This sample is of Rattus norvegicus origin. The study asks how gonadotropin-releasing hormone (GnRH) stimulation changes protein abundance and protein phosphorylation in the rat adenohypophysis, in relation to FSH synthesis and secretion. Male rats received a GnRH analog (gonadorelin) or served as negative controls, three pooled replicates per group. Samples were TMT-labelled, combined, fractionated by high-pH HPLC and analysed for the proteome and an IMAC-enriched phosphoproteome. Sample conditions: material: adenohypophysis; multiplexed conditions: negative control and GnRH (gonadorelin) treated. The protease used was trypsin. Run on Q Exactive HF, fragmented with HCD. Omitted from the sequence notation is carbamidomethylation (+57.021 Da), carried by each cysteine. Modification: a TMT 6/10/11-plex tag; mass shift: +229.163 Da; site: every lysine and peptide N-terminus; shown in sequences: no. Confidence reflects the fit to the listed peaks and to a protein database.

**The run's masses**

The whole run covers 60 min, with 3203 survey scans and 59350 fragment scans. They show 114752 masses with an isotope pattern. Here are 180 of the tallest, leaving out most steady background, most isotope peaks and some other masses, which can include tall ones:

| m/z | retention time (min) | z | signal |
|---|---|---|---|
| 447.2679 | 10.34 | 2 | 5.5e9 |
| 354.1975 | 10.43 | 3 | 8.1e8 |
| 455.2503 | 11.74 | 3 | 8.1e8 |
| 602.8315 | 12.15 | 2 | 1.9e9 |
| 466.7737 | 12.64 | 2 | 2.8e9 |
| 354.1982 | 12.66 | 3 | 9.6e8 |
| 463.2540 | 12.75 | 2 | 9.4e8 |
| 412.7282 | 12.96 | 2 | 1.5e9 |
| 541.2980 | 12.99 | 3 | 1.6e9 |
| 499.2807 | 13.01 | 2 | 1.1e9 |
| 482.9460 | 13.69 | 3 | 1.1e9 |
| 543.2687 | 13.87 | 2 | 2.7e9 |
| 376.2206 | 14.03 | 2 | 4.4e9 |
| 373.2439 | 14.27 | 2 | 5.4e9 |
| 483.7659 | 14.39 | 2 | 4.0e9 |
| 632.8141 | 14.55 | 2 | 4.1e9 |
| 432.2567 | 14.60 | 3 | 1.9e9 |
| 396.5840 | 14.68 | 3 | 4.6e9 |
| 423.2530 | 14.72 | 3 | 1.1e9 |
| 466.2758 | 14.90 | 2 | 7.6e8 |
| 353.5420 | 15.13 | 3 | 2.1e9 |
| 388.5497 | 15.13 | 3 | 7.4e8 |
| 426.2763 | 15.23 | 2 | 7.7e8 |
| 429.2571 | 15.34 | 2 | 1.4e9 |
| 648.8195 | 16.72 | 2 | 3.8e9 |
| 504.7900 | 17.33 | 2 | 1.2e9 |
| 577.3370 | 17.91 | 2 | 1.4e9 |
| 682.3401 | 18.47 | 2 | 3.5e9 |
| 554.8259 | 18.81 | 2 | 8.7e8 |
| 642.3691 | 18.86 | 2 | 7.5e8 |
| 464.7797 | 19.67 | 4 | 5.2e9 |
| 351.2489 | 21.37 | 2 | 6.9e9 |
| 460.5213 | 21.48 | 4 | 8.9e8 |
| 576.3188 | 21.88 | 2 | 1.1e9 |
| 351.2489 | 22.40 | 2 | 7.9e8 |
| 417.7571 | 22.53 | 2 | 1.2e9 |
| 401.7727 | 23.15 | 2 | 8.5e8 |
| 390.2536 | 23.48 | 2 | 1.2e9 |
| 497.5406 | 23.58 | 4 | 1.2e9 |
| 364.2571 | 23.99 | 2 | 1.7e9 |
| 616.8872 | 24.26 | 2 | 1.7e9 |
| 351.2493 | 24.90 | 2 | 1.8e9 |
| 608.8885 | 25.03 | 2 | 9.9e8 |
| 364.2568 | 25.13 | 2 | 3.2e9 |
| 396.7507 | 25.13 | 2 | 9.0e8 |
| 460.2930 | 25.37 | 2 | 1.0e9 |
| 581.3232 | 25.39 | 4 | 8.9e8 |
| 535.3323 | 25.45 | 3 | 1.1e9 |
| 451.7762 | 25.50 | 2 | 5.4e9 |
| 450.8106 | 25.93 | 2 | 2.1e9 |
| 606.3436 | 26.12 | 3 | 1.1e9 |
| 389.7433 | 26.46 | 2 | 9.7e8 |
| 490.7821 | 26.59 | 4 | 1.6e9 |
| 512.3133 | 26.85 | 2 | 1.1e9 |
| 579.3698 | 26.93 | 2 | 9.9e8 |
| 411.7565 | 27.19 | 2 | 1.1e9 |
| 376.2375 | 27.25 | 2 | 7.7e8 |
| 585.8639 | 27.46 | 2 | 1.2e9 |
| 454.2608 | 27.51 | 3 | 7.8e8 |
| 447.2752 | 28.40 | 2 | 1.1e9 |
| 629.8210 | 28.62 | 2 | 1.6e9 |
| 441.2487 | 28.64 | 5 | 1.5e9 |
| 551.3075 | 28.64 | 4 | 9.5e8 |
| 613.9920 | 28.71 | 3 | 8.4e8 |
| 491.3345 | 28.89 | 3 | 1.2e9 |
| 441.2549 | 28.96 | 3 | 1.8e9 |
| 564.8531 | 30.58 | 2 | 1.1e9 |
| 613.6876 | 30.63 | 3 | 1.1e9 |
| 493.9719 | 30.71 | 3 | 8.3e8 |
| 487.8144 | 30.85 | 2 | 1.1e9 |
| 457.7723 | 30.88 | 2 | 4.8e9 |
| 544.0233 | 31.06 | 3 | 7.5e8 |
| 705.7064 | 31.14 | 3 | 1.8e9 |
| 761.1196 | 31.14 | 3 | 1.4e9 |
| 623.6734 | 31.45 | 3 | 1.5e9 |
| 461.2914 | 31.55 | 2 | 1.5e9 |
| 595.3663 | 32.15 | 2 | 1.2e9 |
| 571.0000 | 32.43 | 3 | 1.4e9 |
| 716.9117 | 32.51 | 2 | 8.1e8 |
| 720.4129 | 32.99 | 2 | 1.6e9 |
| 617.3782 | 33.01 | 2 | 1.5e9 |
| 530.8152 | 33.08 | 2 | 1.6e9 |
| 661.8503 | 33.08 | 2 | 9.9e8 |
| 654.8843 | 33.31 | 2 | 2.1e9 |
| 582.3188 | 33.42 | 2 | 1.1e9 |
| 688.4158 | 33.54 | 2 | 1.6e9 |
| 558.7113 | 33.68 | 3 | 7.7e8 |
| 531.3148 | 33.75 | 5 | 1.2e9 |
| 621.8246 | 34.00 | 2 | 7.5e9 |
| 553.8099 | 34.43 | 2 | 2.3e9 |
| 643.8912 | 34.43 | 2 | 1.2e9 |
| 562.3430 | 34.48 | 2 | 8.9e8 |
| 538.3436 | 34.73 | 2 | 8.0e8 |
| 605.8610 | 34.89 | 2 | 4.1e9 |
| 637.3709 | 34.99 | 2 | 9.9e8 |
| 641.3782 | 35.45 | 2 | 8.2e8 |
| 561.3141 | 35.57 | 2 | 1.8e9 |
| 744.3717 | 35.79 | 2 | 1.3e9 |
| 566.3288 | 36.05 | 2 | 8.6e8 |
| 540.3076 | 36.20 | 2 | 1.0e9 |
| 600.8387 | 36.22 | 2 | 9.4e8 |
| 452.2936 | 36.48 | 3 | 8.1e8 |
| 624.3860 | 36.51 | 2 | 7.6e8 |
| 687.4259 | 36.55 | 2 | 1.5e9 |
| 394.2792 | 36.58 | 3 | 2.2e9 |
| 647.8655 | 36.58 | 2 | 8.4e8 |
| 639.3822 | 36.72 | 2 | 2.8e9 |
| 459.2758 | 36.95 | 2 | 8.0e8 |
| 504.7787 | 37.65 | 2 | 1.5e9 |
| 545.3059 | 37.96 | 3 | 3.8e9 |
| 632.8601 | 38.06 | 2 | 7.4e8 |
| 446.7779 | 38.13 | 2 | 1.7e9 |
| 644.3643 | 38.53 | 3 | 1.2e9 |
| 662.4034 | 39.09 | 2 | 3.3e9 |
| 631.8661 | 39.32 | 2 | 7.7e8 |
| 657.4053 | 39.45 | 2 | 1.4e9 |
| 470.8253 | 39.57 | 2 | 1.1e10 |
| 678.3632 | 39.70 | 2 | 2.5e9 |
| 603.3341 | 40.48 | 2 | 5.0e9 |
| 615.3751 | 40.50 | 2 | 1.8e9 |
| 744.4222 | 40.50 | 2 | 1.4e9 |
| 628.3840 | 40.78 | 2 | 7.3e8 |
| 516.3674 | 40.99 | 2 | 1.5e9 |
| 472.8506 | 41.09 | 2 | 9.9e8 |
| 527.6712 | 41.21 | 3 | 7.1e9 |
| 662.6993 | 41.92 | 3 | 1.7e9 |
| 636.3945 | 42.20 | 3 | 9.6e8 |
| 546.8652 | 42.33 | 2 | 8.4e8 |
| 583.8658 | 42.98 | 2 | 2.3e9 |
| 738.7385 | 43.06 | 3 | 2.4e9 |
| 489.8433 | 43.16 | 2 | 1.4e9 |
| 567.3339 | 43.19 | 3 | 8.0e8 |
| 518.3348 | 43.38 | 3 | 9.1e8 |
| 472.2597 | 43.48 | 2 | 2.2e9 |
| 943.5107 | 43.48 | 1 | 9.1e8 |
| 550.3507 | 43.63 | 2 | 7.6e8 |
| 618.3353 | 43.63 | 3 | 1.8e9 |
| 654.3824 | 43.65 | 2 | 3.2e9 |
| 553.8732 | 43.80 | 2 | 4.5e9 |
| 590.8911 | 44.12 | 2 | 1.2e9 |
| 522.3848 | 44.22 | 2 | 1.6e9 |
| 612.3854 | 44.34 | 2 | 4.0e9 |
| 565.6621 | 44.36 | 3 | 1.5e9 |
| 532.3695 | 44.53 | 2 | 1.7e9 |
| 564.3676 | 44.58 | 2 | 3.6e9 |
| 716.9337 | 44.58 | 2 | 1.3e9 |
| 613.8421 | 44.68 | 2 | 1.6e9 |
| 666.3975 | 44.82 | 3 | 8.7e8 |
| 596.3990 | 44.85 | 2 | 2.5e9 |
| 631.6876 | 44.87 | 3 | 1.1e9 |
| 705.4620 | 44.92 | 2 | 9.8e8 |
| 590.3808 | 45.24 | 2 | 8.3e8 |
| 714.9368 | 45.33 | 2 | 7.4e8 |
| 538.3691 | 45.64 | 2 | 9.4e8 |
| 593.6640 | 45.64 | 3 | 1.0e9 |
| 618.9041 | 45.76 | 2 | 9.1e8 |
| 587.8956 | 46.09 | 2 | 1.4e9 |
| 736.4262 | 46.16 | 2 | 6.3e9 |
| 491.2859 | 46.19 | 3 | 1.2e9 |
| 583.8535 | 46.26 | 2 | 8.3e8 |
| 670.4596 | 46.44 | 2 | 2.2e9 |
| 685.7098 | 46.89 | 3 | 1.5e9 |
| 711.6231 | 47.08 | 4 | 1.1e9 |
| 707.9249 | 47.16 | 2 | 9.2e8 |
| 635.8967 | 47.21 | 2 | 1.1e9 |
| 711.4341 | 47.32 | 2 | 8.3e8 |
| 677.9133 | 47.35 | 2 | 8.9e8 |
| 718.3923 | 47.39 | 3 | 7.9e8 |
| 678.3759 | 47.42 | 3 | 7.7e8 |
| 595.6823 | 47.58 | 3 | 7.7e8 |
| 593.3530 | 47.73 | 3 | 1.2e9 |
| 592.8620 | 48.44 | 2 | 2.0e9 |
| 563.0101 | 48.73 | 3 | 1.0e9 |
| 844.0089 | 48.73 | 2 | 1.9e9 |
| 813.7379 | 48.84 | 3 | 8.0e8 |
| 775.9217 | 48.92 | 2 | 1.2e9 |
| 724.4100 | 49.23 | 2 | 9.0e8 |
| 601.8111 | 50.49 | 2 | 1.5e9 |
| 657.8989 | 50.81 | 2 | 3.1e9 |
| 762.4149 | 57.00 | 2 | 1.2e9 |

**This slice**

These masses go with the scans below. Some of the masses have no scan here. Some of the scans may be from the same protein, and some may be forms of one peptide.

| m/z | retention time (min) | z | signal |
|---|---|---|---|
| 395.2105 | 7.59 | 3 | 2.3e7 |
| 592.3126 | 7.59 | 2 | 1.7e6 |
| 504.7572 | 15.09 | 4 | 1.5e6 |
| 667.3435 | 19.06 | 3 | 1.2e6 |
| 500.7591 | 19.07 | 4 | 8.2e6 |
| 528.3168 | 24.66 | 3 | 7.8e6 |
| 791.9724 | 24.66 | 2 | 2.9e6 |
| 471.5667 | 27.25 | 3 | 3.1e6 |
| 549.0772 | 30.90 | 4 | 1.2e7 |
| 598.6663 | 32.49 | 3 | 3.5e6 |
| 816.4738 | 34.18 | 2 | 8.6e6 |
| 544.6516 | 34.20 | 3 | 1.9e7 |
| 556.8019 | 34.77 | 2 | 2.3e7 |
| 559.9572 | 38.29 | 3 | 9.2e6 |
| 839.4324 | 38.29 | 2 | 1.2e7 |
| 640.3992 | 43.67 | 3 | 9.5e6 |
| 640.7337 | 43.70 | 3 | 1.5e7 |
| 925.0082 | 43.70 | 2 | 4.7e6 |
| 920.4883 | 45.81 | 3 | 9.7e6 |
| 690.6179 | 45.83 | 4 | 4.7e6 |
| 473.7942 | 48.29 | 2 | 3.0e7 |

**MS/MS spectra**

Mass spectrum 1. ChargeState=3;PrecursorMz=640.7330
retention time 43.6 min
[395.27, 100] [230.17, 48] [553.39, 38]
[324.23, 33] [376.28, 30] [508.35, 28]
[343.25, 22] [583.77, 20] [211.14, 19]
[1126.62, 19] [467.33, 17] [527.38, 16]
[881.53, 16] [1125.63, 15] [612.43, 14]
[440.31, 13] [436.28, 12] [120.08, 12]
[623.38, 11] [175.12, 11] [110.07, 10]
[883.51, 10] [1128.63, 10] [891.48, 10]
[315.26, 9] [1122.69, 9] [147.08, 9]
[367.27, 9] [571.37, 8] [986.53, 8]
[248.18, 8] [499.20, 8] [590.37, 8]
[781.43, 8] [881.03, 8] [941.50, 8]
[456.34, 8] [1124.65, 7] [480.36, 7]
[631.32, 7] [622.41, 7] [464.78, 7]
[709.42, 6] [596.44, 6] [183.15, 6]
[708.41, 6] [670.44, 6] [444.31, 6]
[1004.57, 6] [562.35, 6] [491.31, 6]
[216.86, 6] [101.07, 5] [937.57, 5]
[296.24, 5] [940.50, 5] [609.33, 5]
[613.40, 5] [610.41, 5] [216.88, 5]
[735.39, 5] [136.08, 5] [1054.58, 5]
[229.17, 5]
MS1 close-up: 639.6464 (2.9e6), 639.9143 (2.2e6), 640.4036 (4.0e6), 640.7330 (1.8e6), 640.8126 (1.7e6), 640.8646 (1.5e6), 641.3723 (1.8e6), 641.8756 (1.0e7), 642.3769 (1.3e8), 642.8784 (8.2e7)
Candidate: TLQEAVDSLKK isolated at M+1 - 40%
Peak labels:
| m/z | ion |
|---|---|
| 101.07 | immonium Q |
| 230.17 | whole tag |
| 367.27 | y2 2+ |
| 376.28 | y1 |
| 444.31 | b2 |
| 467.33 | y4 2+ |
| 986.53 | b7 |

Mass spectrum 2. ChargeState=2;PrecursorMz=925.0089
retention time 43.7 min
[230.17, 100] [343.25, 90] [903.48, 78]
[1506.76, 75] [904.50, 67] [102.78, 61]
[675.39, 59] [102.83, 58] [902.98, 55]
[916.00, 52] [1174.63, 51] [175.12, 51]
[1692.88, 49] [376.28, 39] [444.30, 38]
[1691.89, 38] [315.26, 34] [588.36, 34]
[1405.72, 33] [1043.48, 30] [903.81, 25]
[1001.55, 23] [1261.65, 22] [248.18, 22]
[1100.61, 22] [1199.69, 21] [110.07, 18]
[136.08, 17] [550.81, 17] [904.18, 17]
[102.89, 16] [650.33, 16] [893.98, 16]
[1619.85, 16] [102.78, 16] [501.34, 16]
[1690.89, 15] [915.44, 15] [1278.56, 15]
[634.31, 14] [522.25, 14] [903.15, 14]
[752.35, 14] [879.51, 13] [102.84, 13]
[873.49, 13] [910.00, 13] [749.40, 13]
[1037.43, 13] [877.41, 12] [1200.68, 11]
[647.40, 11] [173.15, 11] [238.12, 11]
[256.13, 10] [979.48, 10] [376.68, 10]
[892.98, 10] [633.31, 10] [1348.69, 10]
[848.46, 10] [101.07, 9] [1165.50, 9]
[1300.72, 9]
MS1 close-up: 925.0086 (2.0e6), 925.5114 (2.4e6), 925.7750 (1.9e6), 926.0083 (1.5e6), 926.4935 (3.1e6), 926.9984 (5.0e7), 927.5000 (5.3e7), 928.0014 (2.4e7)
Candidate: LTGSSPTQVVTCLTR - 99%
Peak labels:
| m/z | ion |
|---|---|
| 101.07 | immonium Q |
| 175.12 | y1 |
| 230.17 | whole tag |
| 315.26 | a1 |
| 343.25 | b1 |
| 444.30 | b2 |
| 588.36 | b4 |
| 633.31 | y5-NH3 |
| 647.40 | a5 |
| 650.33 | y5 |
| 675.39 | b5 |
| 749.40 | y6 |
| 848.46 | y7 |
| 873.49 | b7 |
| 916.00 | parent-H2O 2+ |
| 1001.55 | b8 |
| 1100.61 | b9 |
| 1174.63 | y10 |
| 1199.69 | b10 |
| 1261.65 | y11 |
| 1300.72 | b11 |
| 1348.69 | y12 |
| 1405.72 | y13 |
| 1506.76 | y14 |

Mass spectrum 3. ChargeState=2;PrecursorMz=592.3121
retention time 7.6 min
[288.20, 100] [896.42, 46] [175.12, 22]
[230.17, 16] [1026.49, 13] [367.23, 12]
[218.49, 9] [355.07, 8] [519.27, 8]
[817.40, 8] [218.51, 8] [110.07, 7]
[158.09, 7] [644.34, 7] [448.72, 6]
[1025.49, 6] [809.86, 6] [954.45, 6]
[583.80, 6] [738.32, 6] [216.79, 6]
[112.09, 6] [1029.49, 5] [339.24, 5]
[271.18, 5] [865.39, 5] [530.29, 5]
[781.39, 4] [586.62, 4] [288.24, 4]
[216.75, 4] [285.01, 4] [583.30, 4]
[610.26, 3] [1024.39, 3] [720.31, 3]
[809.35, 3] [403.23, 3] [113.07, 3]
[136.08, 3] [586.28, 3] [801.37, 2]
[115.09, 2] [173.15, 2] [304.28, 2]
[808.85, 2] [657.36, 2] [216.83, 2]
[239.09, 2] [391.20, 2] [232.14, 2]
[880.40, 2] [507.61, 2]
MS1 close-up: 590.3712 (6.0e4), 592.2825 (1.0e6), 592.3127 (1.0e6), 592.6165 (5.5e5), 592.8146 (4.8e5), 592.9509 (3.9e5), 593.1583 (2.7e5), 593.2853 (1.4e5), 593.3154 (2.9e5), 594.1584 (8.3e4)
Candidate: HYNHDLR - 98%
Peak labels:
| m/z | ion |
|---|---|
| 110.07 | immonium H |
| 112.09 | immonium R-NH3 |
| 136.08 | immonium Y |
| 158.09 | y1-NH3 |
| 175.12 | y1 |
| 230.17 | whole tag |
| 271.18 | y2-NH3 |
| 288.20 | y2 |
| 339.24 | a1 |
| 367.23 | b1 |
| 391.20 | b4 2+ |
| 403.23 | y3 |
| 448.72 | b5 2+ |
| 530.29 | b2 |
| 583.30 | parent-H2O 2+ |
| 583.80 | parent-NH3 2+ |
| 644.34 | b3 |
| 781.39 | b4 |
| 817.40 | y6 |
| 896.42 | b5 |

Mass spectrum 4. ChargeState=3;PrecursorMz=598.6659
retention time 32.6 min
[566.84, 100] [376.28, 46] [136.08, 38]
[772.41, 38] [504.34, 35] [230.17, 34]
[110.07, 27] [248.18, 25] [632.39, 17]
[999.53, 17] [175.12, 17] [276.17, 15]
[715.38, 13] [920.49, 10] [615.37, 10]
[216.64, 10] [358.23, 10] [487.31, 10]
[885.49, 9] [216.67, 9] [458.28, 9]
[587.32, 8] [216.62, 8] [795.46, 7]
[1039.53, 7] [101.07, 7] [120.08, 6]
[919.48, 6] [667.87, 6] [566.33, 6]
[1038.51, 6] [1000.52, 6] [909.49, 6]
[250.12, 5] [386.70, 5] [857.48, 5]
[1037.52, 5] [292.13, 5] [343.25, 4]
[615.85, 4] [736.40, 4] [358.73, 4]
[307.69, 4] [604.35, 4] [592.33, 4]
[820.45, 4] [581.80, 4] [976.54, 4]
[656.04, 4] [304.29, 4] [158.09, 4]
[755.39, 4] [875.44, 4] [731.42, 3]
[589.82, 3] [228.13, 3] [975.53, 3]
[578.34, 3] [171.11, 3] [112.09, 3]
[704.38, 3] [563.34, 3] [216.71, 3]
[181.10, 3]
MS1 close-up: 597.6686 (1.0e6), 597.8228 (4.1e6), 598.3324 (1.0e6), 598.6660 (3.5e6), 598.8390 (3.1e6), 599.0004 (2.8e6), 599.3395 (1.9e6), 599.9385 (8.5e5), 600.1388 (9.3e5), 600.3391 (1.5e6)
Candidate: LDEQGLNYQQK - 99%
Peak labels:
| m/z | ion |
|---|---|
| 101.07 | immonium Q |
| 136.08 | immonium Y |
| 230.17 | whole tag |
| 343.25 | b1 |
| 376.28 | y1 |
| 458.28 | b2 |
| 487.31 | y2-NH3 |
| 504.34 | y2 |
| 587.32 | b3 |
| 615.37 | y3-NH3 |
| 632.39 | y3 |
| 715.38 | b4 |
| 755.39 | b5-NH3 |
| 772.41 | b5 |
| 795.46 | y4 |
| 885.49 | b6 |
| 909.49 | y5 |
| 999.53 | b7 |

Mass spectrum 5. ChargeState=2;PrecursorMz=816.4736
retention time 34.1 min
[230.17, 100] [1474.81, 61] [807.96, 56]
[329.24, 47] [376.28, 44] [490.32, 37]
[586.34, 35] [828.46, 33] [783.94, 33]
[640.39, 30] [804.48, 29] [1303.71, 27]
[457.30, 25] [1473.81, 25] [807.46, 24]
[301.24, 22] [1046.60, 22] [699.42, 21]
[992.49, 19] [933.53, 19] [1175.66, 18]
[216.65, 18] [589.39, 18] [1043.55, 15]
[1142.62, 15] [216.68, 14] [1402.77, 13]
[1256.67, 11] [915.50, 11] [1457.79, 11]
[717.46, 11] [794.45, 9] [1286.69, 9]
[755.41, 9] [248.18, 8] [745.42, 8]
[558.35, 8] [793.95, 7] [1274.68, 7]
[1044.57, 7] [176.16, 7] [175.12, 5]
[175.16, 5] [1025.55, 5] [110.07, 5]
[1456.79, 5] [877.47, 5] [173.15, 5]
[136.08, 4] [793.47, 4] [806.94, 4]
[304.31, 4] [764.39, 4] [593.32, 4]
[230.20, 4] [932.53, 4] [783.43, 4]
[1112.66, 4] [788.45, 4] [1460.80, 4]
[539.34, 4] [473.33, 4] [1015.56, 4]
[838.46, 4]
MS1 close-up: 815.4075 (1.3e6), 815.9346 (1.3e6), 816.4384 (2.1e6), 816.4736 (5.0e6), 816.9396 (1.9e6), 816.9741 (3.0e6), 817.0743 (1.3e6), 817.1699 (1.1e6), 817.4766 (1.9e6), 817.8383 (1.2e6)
Candidate: VQELESQVNK - 99%
Peak labels:
| m/z | ion |
|---|---|
| 230.17 | whole tag |
| 301.24 | a1 |
| 329.24 | b1 |
| 376.28 | y1 |
| 457.30 | b2 |
| 490.32 | y2 |
| 558.35 | a3 |
| 586.34 | b3 |
| 589.39 | y3 |
| 699.42 | b4 |
| 717.46 | y4 |
| 804.48 | y5 |
| 807.46 | parent-H2O 2+ |
| 807.96 | parent-NH3 2+ |
| 828.46 | b5 |
| 915.50 | b6 |
| 933.53 | y6 |
| 1015.56 | a7 |
| 1025.55 | b7-H2O |
| 1043.55 | b7 |
| 1046.60 | y7 |
| 1142.62 | b8 |
| 1175.66 | y8 |
| 1256.67 | b9 |
| 1286.69 | y9-NH3 |
| 1303.71 | y9 |

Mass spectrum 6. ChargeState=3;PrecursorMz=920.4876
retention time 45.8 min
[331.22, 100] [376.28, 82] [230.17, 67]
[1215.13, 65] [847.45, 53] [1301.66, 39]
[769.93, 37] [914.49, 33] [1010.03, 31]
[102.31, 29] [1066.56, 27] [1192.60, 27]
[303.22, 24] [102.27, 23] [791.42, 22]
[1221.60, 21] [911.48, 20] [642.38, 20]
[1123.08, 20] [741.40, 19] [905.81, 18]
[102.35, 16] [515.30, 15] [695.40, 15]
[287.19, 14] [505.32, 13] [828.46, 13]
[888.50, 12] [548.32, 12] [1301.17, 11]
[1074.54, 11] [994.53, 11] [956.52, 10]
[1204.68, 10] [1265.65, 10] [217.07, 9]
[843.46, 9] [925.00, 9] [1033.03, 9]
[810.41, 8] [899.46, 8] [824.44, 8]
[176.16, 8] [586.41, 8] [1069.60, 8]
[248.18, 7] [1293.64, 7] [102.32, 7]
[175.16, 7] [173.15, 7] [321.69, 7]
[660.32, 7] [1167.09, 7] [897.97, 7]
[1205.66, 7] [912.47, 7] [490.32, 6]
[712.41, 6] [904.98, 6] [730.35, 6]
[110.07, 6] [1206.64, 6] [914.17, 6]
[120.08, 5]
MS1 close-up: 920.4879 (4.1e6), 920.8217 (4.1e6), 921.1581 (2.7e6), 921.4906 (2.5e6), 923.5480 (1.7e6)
Candidate: TPSPEPIDKDFYSEFGDK - 99%
Peak labels:
| m/z | ion |
|---|---|
| 120.08 | immonium F |
| 230.17 | whole tag |
| 303.22 | a1 |
| 331.22 | b1 |
| 376.28 | y1 |
| 515.30 | b3 |
| 548.32 | y3 |
| 695.40 | y4 |
| 712.41 | b9 2+ |
| 741.40 | b5 |
| 769.93 | b10 2+ |
| 810.41 | y17 3+ |
| 824.44 | y5 |
| 843.46 | b11 2+ |
| 847.45 | y10 2+ |
| 911.48 | y6 |
| 914.49 | parent-H2O 3+ |
| 925.00 | b12 2+ |
| 1010.03 | y13 2+ |
| 1033.03 | b14 2+ |
| 1066.56 | b8 |
| 1074.54 | y7 |
| 1123.08 | y15 2+ |
| 1192.60 | b17 2+ |
| 1215.13 | y17 2+ |
| 1221.60 | y8 |

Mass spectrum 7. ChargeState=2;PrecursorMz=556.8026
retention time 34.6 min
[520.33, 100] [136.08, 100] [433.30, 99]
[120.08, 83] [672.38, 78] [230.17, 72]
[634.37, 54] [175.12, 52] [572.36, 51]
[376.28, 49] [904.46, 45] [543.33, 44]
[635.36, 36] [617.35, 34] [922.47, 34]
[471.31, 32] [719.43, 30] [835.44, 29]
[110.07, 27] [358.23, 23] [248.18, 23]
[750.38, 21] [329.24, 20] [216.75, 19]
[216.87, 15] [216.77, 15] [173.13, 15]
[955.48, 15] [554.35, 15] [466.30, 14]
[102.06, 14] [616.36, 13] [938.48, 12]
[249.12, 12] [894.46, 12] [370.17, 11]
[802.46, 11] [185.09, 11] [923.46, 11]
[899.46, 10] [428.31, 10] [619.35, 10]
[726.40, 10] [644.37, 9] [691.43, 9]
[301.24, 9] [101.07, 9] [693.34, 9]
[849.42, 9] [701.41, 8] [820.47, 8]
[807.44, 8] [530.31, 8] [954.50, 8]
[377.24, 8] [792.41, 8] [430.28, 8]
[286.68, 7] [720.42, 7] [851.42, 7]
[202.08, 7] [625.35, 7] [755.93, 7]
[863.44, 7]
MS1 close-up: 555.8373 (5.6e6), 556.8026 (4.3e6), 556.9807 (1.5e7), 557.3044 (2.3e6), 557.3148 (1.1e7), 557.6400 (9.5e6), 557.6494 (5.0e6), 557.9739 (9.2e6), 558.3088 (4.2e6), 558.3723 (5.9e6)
Candidate: FFTTPDR - 90%
Peak labels:
| m/z | ion |
|---|---|
| 120.08 | immonium F |
| 175.12 | y1 |
| 230.17 | whole tag |
| 370.17 | y3-NH3 |
| 377.24 | b1 |
| 625.35 | b3 |
| 726.40 | b4 |
| 938.48 | b6 |

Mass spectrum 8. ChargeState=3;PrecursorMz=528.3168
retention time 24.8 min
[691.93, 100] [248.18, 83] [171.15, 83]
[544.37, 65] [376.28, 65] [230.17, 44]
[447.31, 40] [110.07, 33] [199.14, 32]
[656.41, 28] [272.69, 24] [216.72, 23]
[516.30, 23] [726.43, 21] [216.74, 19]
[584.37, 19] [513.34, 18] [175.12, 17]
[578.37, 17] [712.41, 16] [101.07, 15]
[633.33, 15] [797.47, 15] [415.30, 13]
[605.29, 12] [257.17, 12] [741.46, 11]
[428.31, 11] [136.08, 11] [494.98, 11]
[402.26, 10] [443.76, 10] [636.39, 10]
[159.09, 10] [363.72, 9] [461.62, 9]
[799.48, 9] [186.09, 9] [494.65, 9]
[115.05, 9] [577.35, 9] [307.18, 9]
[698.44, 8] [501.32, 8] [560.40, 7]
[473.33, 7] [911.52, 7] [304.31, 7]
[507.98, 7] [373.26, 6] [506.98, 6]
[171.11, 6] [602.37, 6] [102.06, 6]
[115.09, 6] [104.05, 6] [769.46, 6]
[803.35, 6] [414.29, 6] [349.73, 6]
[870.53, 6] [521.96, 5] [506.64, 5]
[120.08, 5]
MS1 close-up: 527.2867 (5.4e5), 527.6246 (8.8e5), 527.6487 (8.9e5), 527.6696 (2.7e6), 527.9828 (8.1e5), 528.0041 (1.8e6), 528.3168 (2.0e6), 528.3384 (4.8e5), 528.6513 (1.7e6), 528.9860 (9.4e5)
Candidate: TQGPLAGGQPAK - 99%
Peak labels:
| m/z | ion |
|---|---|
| 101.07 | immonium Q |
| 186.09 | internal-AGG |
| 230.17 | whole tag |
| 272.69 | y3 2+ |
| 376.28 | y1 |
| 447.31 | y2 |
| 516.30 | b3 |
| 544.37 | y3 |
| 698.44 | a5 |
| 726.43 | b5 |
| 797.47 | b6 |
| 911.52 | b8 |

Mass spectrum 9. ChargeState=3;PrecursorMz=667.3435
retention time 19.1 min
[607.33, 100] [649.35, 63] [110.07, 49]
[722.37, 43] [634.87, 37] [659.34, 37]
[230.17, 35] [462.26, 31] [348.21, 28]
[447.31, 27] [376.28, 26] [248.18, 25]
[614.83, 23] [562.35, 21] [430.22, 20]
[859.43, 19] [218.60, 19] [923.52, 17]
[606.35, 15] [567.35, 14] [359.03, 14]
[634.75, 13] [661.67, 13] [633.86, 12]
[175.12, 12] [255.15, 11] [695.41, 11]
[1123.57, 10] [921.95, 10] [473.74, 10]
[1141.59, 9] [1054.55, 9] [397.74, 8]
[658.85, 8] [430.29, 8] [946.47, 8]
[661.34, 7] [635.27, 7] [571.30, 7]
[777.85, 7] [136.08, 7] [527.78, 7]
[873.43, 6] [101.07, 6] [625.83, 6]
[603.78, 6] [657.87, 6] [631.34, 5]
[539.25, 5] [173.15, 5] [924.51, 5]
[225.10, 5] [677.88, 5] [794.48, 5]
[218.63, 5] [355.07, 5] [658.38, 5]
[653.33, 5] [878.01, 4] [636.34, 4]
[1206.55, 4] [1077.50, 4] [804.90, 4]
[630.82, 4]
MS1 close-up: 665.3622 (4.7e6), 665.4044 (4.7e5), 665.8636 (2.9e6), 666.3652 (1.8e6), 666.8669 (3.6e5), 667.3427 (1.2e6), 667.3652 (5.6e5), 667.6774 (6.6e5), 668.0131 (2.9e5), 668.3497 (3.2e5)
Candidate: SLHQVEMSHCDAK - 99%
Peak labels:
| m/z | ion |
|---|---|
| 101.07 | immonium Q |
| 110.07 | immonium H |
| 225.10 | internal-SH |
| 230.17 | whole tag |
| 348.21 | b4 2+ |
| 376.28 | y1 |
| 397.74 | b5 2+ |
| 430.22 | y5 2+ |
| 430.29 | b2 |
| 447.31 | y2 |
| 462.26 | b6 2+ |
| 473.74 | y6 2+ |
| 527.78 | b7 2+ |
| 539.25 | y7 2+ |
| 567.35 | b3 |
| 571.30 | b8 2+ |
| 603.78 | y8 2+ |
| 630.82 | b9-H2O 2+ |
| 661.34 | parent-H2O 3+ |
| 661.67 | parent-NH3 3+ |
| 695.41 | b4 |
| 722.37 | y4 |
| 794.48 | b5 |
| 859.43 | y5 |
| 923.52 | b6 |
| 946.47 | y6 |
| 1054.55 | b7 |
| 1077.50 | y7 |
| 1123.57 | b8-H2O |
| 1141.59 | b8 |
| 1206.55 | y8 |

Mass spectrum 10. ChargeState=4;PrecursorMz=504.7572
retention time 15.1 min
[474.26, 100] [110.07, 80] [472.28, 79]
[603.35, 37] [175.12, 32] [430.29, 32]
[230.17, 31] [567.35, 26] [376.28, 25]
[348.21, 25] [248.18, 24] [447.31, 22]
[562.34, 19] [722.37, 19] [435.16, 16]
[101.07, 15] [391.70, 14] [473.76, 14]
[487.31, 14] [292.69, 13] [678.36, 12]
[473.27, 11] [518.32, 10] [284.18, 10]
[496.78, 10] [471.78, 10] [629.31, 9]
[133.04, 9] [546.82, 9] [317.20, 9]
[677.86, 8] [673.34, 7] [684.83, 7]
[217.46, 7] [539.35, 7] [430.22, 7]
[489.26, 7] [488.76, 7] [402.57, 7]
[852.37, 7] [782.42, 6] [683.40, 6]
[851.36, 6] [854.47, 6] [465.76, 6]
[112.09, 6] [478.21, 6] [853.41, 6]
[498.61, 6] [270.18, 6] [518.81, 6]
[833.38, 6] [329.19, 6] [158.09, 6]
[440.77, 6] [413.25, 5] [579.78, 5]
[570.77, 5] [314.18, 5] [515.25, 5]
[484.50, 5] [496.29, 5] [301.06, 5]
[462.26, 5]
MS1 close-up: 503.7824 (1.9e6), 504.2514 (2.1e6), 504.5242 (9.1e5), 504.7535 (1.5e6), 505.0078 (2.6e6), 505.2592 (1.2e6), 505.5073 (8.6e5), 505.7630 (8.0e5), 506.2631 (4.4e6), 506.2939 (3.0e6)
Against scan 9, the neutral mass is about 15.99 Da heavier. The peaks in common include scan 9's b2, b3, b4 2+, b6 2+, y1, y2, y4 and y5 2+.
Candidate: SLHQVEM[Oxidation]SHCDAK - 99%
Peak labels:
| m/z | ion |
|---|---|
| 101.07 | immonium Q |
| 110.07 | immonium H |
| 133.04 | immonium C(cam) |
| 230.17 | whole tag |
| 284.18 | b3 2+ |
| 317.20 | b1 |
| 348.21 | b4 2+ |
| 376.28 | y1 |
| 430.22 | y5 2+ |
| 430.29 | b2 |
| 447.31 | y2 |
| 462.26 | b6 2+ |
| 488.76 | parent-CH4SO 4+ |
| 539.35 | a3 |
| 562.34 | y3 |
| 567.35 | b3 |
| 722.37 | y4 |

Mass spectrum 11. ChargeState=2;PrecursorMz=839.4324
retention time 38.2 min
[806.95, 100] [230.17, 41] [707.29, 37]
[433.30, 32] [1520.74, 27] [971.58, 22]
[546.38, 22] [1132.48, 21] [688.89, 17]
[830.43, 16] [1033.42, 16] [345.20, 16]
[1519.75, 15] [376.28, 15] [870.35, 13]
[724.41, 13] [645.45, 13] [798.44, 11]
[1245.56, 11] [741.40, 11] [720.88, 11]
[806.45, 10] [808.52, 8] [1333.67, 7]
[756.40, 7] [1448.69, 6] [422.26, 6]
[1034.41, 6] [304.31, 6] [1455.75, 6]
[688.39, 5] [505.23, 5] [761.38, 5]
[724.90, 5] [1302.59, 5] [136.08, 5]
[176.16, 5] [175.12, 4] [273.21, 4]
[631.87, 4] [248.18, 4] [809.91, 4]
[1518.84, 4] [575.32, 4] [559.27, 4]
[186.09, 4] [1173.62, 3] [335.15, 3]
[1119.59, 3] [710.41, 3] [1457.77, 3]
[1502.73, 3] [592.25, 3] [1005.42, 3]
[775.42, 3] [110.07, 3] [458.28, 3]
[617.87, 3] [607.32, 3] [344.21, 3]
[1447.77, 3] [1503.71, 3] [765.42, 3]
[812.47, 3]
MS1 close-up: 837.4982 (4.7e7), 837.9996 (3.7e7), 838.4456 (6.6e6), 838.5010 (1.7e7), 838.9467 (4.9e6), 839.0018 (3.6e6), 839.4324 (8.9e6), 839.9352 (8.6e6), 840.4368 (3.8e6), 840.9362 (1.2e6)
Candidate: DCSDYYVLGK - 99%
Peak labels:
| m/z | ion |
|---|---|
| 136.08 | immonium Y |
| 230.17 | whole tag |
| 345.20 | b1 |
| 376.28 | y1 |
| 433.30 | y2 |
| 505.23 | b2 |
| 546.38 | y3 |
| 592.25 | b3 |
| 645.45 | y4 |
| 707.29 | b4 |
| 808.52 | y5 |
| 830.43 | parent-H2O 2+ |
| 870.35 | b5 |
| 971.58 | y6 |
| 1005.42 | a6 |
| 1033.42 | b6 |
| 1132.48 | b7 |
| 1173.62 | y8 |
| 1245.56 | b8 |
| 1302.59 | b9 |
| 1333.67 | y9 |

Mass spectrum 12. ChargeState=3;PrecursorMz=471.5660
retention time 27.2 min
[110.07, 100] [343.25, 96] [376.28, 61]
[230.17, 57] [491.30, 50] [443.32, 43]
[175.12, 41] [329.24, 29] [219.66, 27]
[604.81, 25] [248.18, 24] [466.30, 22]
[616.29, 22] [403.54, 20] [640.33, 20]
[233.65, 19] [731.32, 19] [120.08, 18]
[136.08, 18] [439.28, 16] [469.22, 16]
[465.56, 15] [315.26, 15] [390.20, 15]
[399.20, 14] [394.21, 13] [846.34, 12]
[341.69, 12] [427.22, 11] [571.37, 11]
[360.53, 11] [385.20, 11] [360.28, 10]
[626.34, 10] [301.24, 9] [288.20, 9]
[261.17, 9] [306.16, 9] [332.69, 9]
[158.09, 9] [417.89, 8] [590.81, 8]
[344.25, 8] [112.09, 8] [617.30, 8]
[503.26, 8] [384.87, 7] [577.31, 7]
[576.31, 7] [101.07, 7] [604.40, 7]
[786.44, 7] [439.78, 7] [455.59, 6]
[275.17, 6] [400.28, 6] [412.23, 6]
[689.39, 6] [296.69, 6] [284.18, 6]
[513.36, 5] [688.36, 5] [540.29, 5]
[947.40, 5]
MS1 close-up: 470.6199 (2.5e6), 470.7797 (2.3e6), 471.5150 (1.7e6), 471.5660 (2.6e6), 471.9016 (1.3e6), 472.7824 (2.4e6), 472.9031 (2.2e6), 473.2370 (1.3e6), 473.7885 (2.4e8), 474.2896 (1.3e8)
Candidate: VHTDDFYMR - 99%
Peak labels:
| m/z | ion |
|---|---|
| 110.07 | immonium H |
| 112.09 | immonium R-NH3 |
| 120.08 | immonium F |
| 136.08 | immonium Y |
| 158.09 | y1-NH3 |
| 175.12 | y1 |
| 230.17 | whole tag |
| 233.65 | b2 2+ |
| 275.17 | b3-H2O 2+ |
| 284.18 | b3 2+ |
| 301.24 | a1 |
| 306.16 | y2 |
| 329.24 | b1 |
| 332.69 | b4-H2O 2+ |
| 341.69 | b4 2+ |
| 390.20 | b5-H2O 2+ |
| 399.20 | b5 2+ |
| 465.56 | parent-H2O 3+ |
| 466.30 | b2 |
| 469.22 | y3 |
| 616.29 | y4 |
| 731.32 | y5 |
| 846.34 | y6 |
| 947.40 | y7 |

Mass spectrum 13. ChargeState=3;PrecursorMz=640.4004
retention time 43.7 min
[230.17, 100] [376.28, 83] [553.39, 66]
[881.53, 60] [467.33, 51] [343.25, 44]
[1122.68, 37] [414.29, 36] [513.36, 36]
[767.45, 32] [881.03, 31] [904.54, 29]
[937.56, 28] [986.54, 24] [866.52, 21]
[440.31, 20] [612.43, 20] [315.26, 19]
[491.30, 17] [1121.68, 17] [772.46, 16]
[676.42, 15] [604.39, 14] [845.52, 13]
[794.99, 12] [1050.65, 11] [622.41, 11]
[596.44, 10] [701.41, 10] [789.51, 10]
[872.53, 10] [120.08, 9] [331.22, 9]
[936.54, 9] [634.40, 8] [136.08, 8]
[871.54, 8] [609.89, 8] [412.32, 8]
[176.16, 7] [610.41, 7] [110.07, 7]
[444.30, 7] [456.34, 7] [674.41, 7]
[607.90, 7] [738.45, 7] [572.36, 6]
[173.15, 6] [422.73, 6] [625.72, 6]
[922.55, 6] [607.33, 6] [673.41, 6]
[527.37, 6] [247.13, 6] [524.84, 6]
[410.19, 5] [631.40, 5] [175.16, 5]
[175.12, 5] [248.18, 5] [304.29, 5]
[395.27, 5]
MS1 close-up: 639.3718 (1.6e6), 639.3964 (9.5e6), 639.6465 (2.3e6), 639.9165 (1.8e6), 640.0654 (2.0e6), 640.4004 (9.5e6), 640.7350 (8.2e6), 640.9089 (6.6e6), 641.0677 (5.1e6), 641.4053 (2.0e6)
Candidate: TLQEAVDSLKK - 99%
Peak labels:
| m/z | ion |
|---|---|
| 230.17 | whole tag |
| 331.22 | b1 |
| 376.28 | y1 |
| 444.30 | b2 |
| 467.33 | y4 2+ |
| 524.84 | y5 2+ |
| 572.36 | b3 |
| 609.89 | y7 2+ |
| 634.40 | parent-H2O 3+ |
| 673.41 | a4 |
| 674.41 | y8 2+ |
| 701.41 | b4 |
| 738.45 | y9 2+ |
| 772.46 | b10 2+ |
| 794.99 | y10 2+ |
| 986.54 | b7 |
Probably mixed in: LAVYIDK, charge 2, m/z 640.41; its peaks: b2 414.29, y2 491.30, b3 513.36, y3 604.39, b4 676.42, y4 767.45, b5 789.51, y5 866.52, b6 904.54, y6 937.56

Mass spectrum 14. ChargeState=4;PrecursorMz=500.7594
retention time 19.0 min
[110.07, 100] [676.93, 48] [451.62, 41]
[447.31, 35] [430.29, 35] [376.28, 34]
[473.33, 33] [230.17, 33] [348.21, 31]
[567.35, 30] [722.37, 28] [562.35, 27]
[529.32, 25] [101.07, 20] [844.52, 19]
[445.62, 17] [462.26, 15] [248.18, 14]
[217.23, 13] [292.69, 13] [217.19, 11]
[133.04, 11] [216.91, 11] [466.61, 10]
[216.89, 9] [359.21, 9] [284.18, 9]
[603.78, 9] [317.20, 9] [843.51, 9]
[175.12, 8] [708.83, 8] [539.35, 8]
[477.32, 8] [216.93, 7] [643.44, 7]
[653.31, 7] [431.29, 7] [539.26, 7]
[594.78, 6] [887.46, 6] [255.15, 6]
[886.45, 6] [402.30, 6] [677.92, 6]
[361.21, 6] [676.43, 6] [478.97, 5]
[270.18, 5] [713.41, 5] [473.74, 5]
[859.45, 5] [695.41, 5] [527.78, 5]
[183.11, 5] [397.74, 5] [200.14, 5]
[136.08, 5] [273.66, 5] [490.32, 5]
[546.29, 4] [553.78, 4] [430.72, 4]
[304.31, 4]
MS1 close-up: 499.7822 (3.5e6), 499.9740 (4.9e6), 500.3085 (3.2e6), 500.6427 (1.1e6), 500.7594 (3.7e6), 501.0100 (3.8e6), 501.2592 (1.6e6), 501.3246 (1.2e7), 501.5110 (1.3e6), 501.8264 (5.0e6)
Same neutral mass as scan 9, at another charge and at about the same time. Recurring here: scan 9's b6 2+, b7 2+, y1, y2, y4, y6 2+, y7 2+ and y8 2+.
Candidate: SLHQVEMSHCDAK - 99%
Peak labels:
| m/z | ion |
|---|---|
| 101.07 | immonium Q |
| 110.07 | immonium H |
| 133.04 | immonium C(cam) |
| 230.17 | whole tag |
| 284.18 | b3 2+ |
| 317.20 | b1 |
| 348.21 | b4 2+ |
| 376.28 | y1 |
| 397.74 | b5 2+ |
| 402.30 | a2 |
| 430.29 | b2 |
| 447.31 | y2 |
| 462.26 | b6 2+ |
| 473.74 | y6 2+ |
| 527.78 | b7 2+ |
| 539.26 | y7 2+ |
| 539.35 | a3 |
| 562.35 | y3 |
| 567.35 | b3 |
| 594.78 | y8-H2O 2+ |
| 603.78 | y8 2+ |
| 653.31 | y9 2+ |
| 695.41 | b4 |
| 708.83 | y10-NH3 2+ |
| 722.37 | y4 |

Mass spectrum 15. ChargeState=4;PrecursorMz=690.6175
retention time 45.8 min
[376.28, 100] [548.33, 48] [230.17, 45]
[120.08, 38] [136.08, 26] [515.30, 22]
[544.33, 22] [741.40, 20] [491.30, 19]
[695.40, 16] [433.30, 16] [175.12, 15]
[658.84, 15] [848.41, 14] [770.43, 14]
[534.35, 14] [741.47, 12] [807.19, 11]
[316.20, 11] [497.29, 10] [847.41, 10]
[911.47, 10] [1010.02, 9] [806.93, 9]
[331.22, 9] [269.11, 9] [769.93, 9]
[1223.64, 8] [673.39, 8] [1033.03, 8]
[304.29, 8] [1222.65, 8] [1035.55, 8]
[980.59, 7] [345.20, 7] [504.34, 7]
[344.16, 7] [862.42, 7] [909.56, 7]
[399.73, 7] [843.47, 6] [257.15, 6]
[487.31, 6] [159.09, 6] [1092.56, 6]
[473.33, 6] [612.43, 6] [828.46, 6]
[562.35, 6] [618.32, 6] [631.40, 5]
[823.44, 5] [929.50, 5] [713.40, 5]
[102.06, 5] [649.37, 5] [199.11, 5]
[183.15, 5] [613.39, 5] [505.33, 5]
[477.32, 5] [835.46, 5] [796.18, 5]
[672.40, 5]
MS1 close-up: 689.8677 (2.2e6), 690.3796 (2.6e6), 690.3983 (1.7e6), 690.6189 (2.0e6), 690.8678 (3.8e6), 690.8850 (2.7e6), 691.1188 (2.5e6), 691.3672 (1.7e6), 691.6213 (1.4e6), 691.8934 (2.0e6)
Same neutral mass as scan 6, at another charge and at about the same time. Recurring here: that scan's b10 2+, b11 2+, b14 2+, y1, y3, y4, y6 and y13 2+.
Candidate: TPSPEPIDKDFYSEFGDK - 99%
Peak labels:
| m/z | ion |
|---|---|
| 102.06 | immonium E |
| 120.08 | immonium F |
| 136.08 | immonium Y |
| 230.17 | whole tag |
| 331.22 | b1 |
| 376.28 | y1 |
| 487.31 | a3 |
| 491.30 | y2 |
| 497.29 | b3-H2O |
| 515.30 | b3 |
| 548.33 | y3 |
| 695.40 | y4 |
| 713.40 | a5 |
| 741.40 | b5 |
| 769.93 | b10 2+ |
| 770.43 | b10 2+ iso1 |
| 843.47 | b11 2+ |
| 911.47 | y6 |
| 1010.02 | y13 2+ |
| 1033.03 | b14 2+ |

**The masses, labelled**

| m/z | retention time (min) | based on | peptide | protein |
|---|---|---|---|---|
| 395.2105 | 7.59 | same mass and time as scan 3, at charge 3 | HYNHDLR | Fgl2 |
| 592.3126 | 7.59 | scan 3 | HYNHDLR | Fgl2 |
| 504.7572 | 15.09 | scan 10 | SLHQVEM[Oxidation]SHCDAK | Nisch |
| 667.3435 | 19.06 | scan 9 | SLHQVEMSHCDAK | Nisch |
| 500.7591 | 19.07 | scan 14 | SLHQVEMSHCDAK | Nisch |
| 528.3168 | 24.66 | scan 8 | TQGPLAGGQPAK | Nisch |
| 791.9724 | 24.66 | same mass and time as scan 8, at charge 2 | TQGPLAGGQPAK | Nisch |
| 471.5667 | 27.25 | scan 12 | VHTDDFYMR | Sipa1l1 |
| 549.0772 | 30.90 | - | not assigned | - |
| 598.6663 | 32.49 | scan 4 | LDEQGLNYQQK | Sipa1l1 |
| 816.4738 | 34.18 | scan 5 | VQELESQVNK | Fgl2 |
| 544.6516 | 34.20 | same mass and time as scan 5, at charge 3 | VQELESQVNK | Fgl2 |
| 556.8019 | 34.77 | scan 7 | FFTTPDR | Fgl2 |
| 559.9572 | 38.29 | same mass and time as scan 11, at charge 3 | DCSDYYVLGK | Fgl2 |
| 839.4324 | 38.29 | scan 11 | DCSDYYVLGK | Fgl2 |
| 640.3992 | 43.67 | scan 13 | TLQEAVDSLKK | Fgl2 |
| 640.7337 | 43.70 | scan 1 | TLQEAVDSLKK isolated at M+1 (only a guess) | Fgl2, if the peptide is right |
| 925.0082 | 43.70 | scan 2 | LTGSSPTQVVTCLTR | Nisch |
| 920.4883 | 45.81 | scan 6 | TPSPEPIDKDFYSEFGDK | Nisch |
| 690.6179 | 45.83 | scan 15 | TPSPEPIDKDFYSEFGDK | Nisch |
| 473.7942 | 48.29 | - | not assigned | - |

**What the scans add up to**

- Scans 2, 6, 8, 9, 10, 14 and 15: 4 peptides of Nischarin (Nisch, Q4G017). These scans cover residues 219-231, 1021-1032, 1244-1258 and 1280-1297 of its 1502 residues.
- Scans 3, 5, 7, 11 and 13: 5 peptides of Fibrinogen-like 2 (Fgl2, A6K5C1). These scans cover residues 82-92, 120-129, 202-211 and 338-351 of its 429 residues. Scan 1 may belong here too.
- Scans 4 and 12: 2 peptides of Signal-induced proliferation-associated 1-like protein 1 (Sipa1l1, O35412). These scans cover residues 29-37 and 602-612 of its 1822 residues.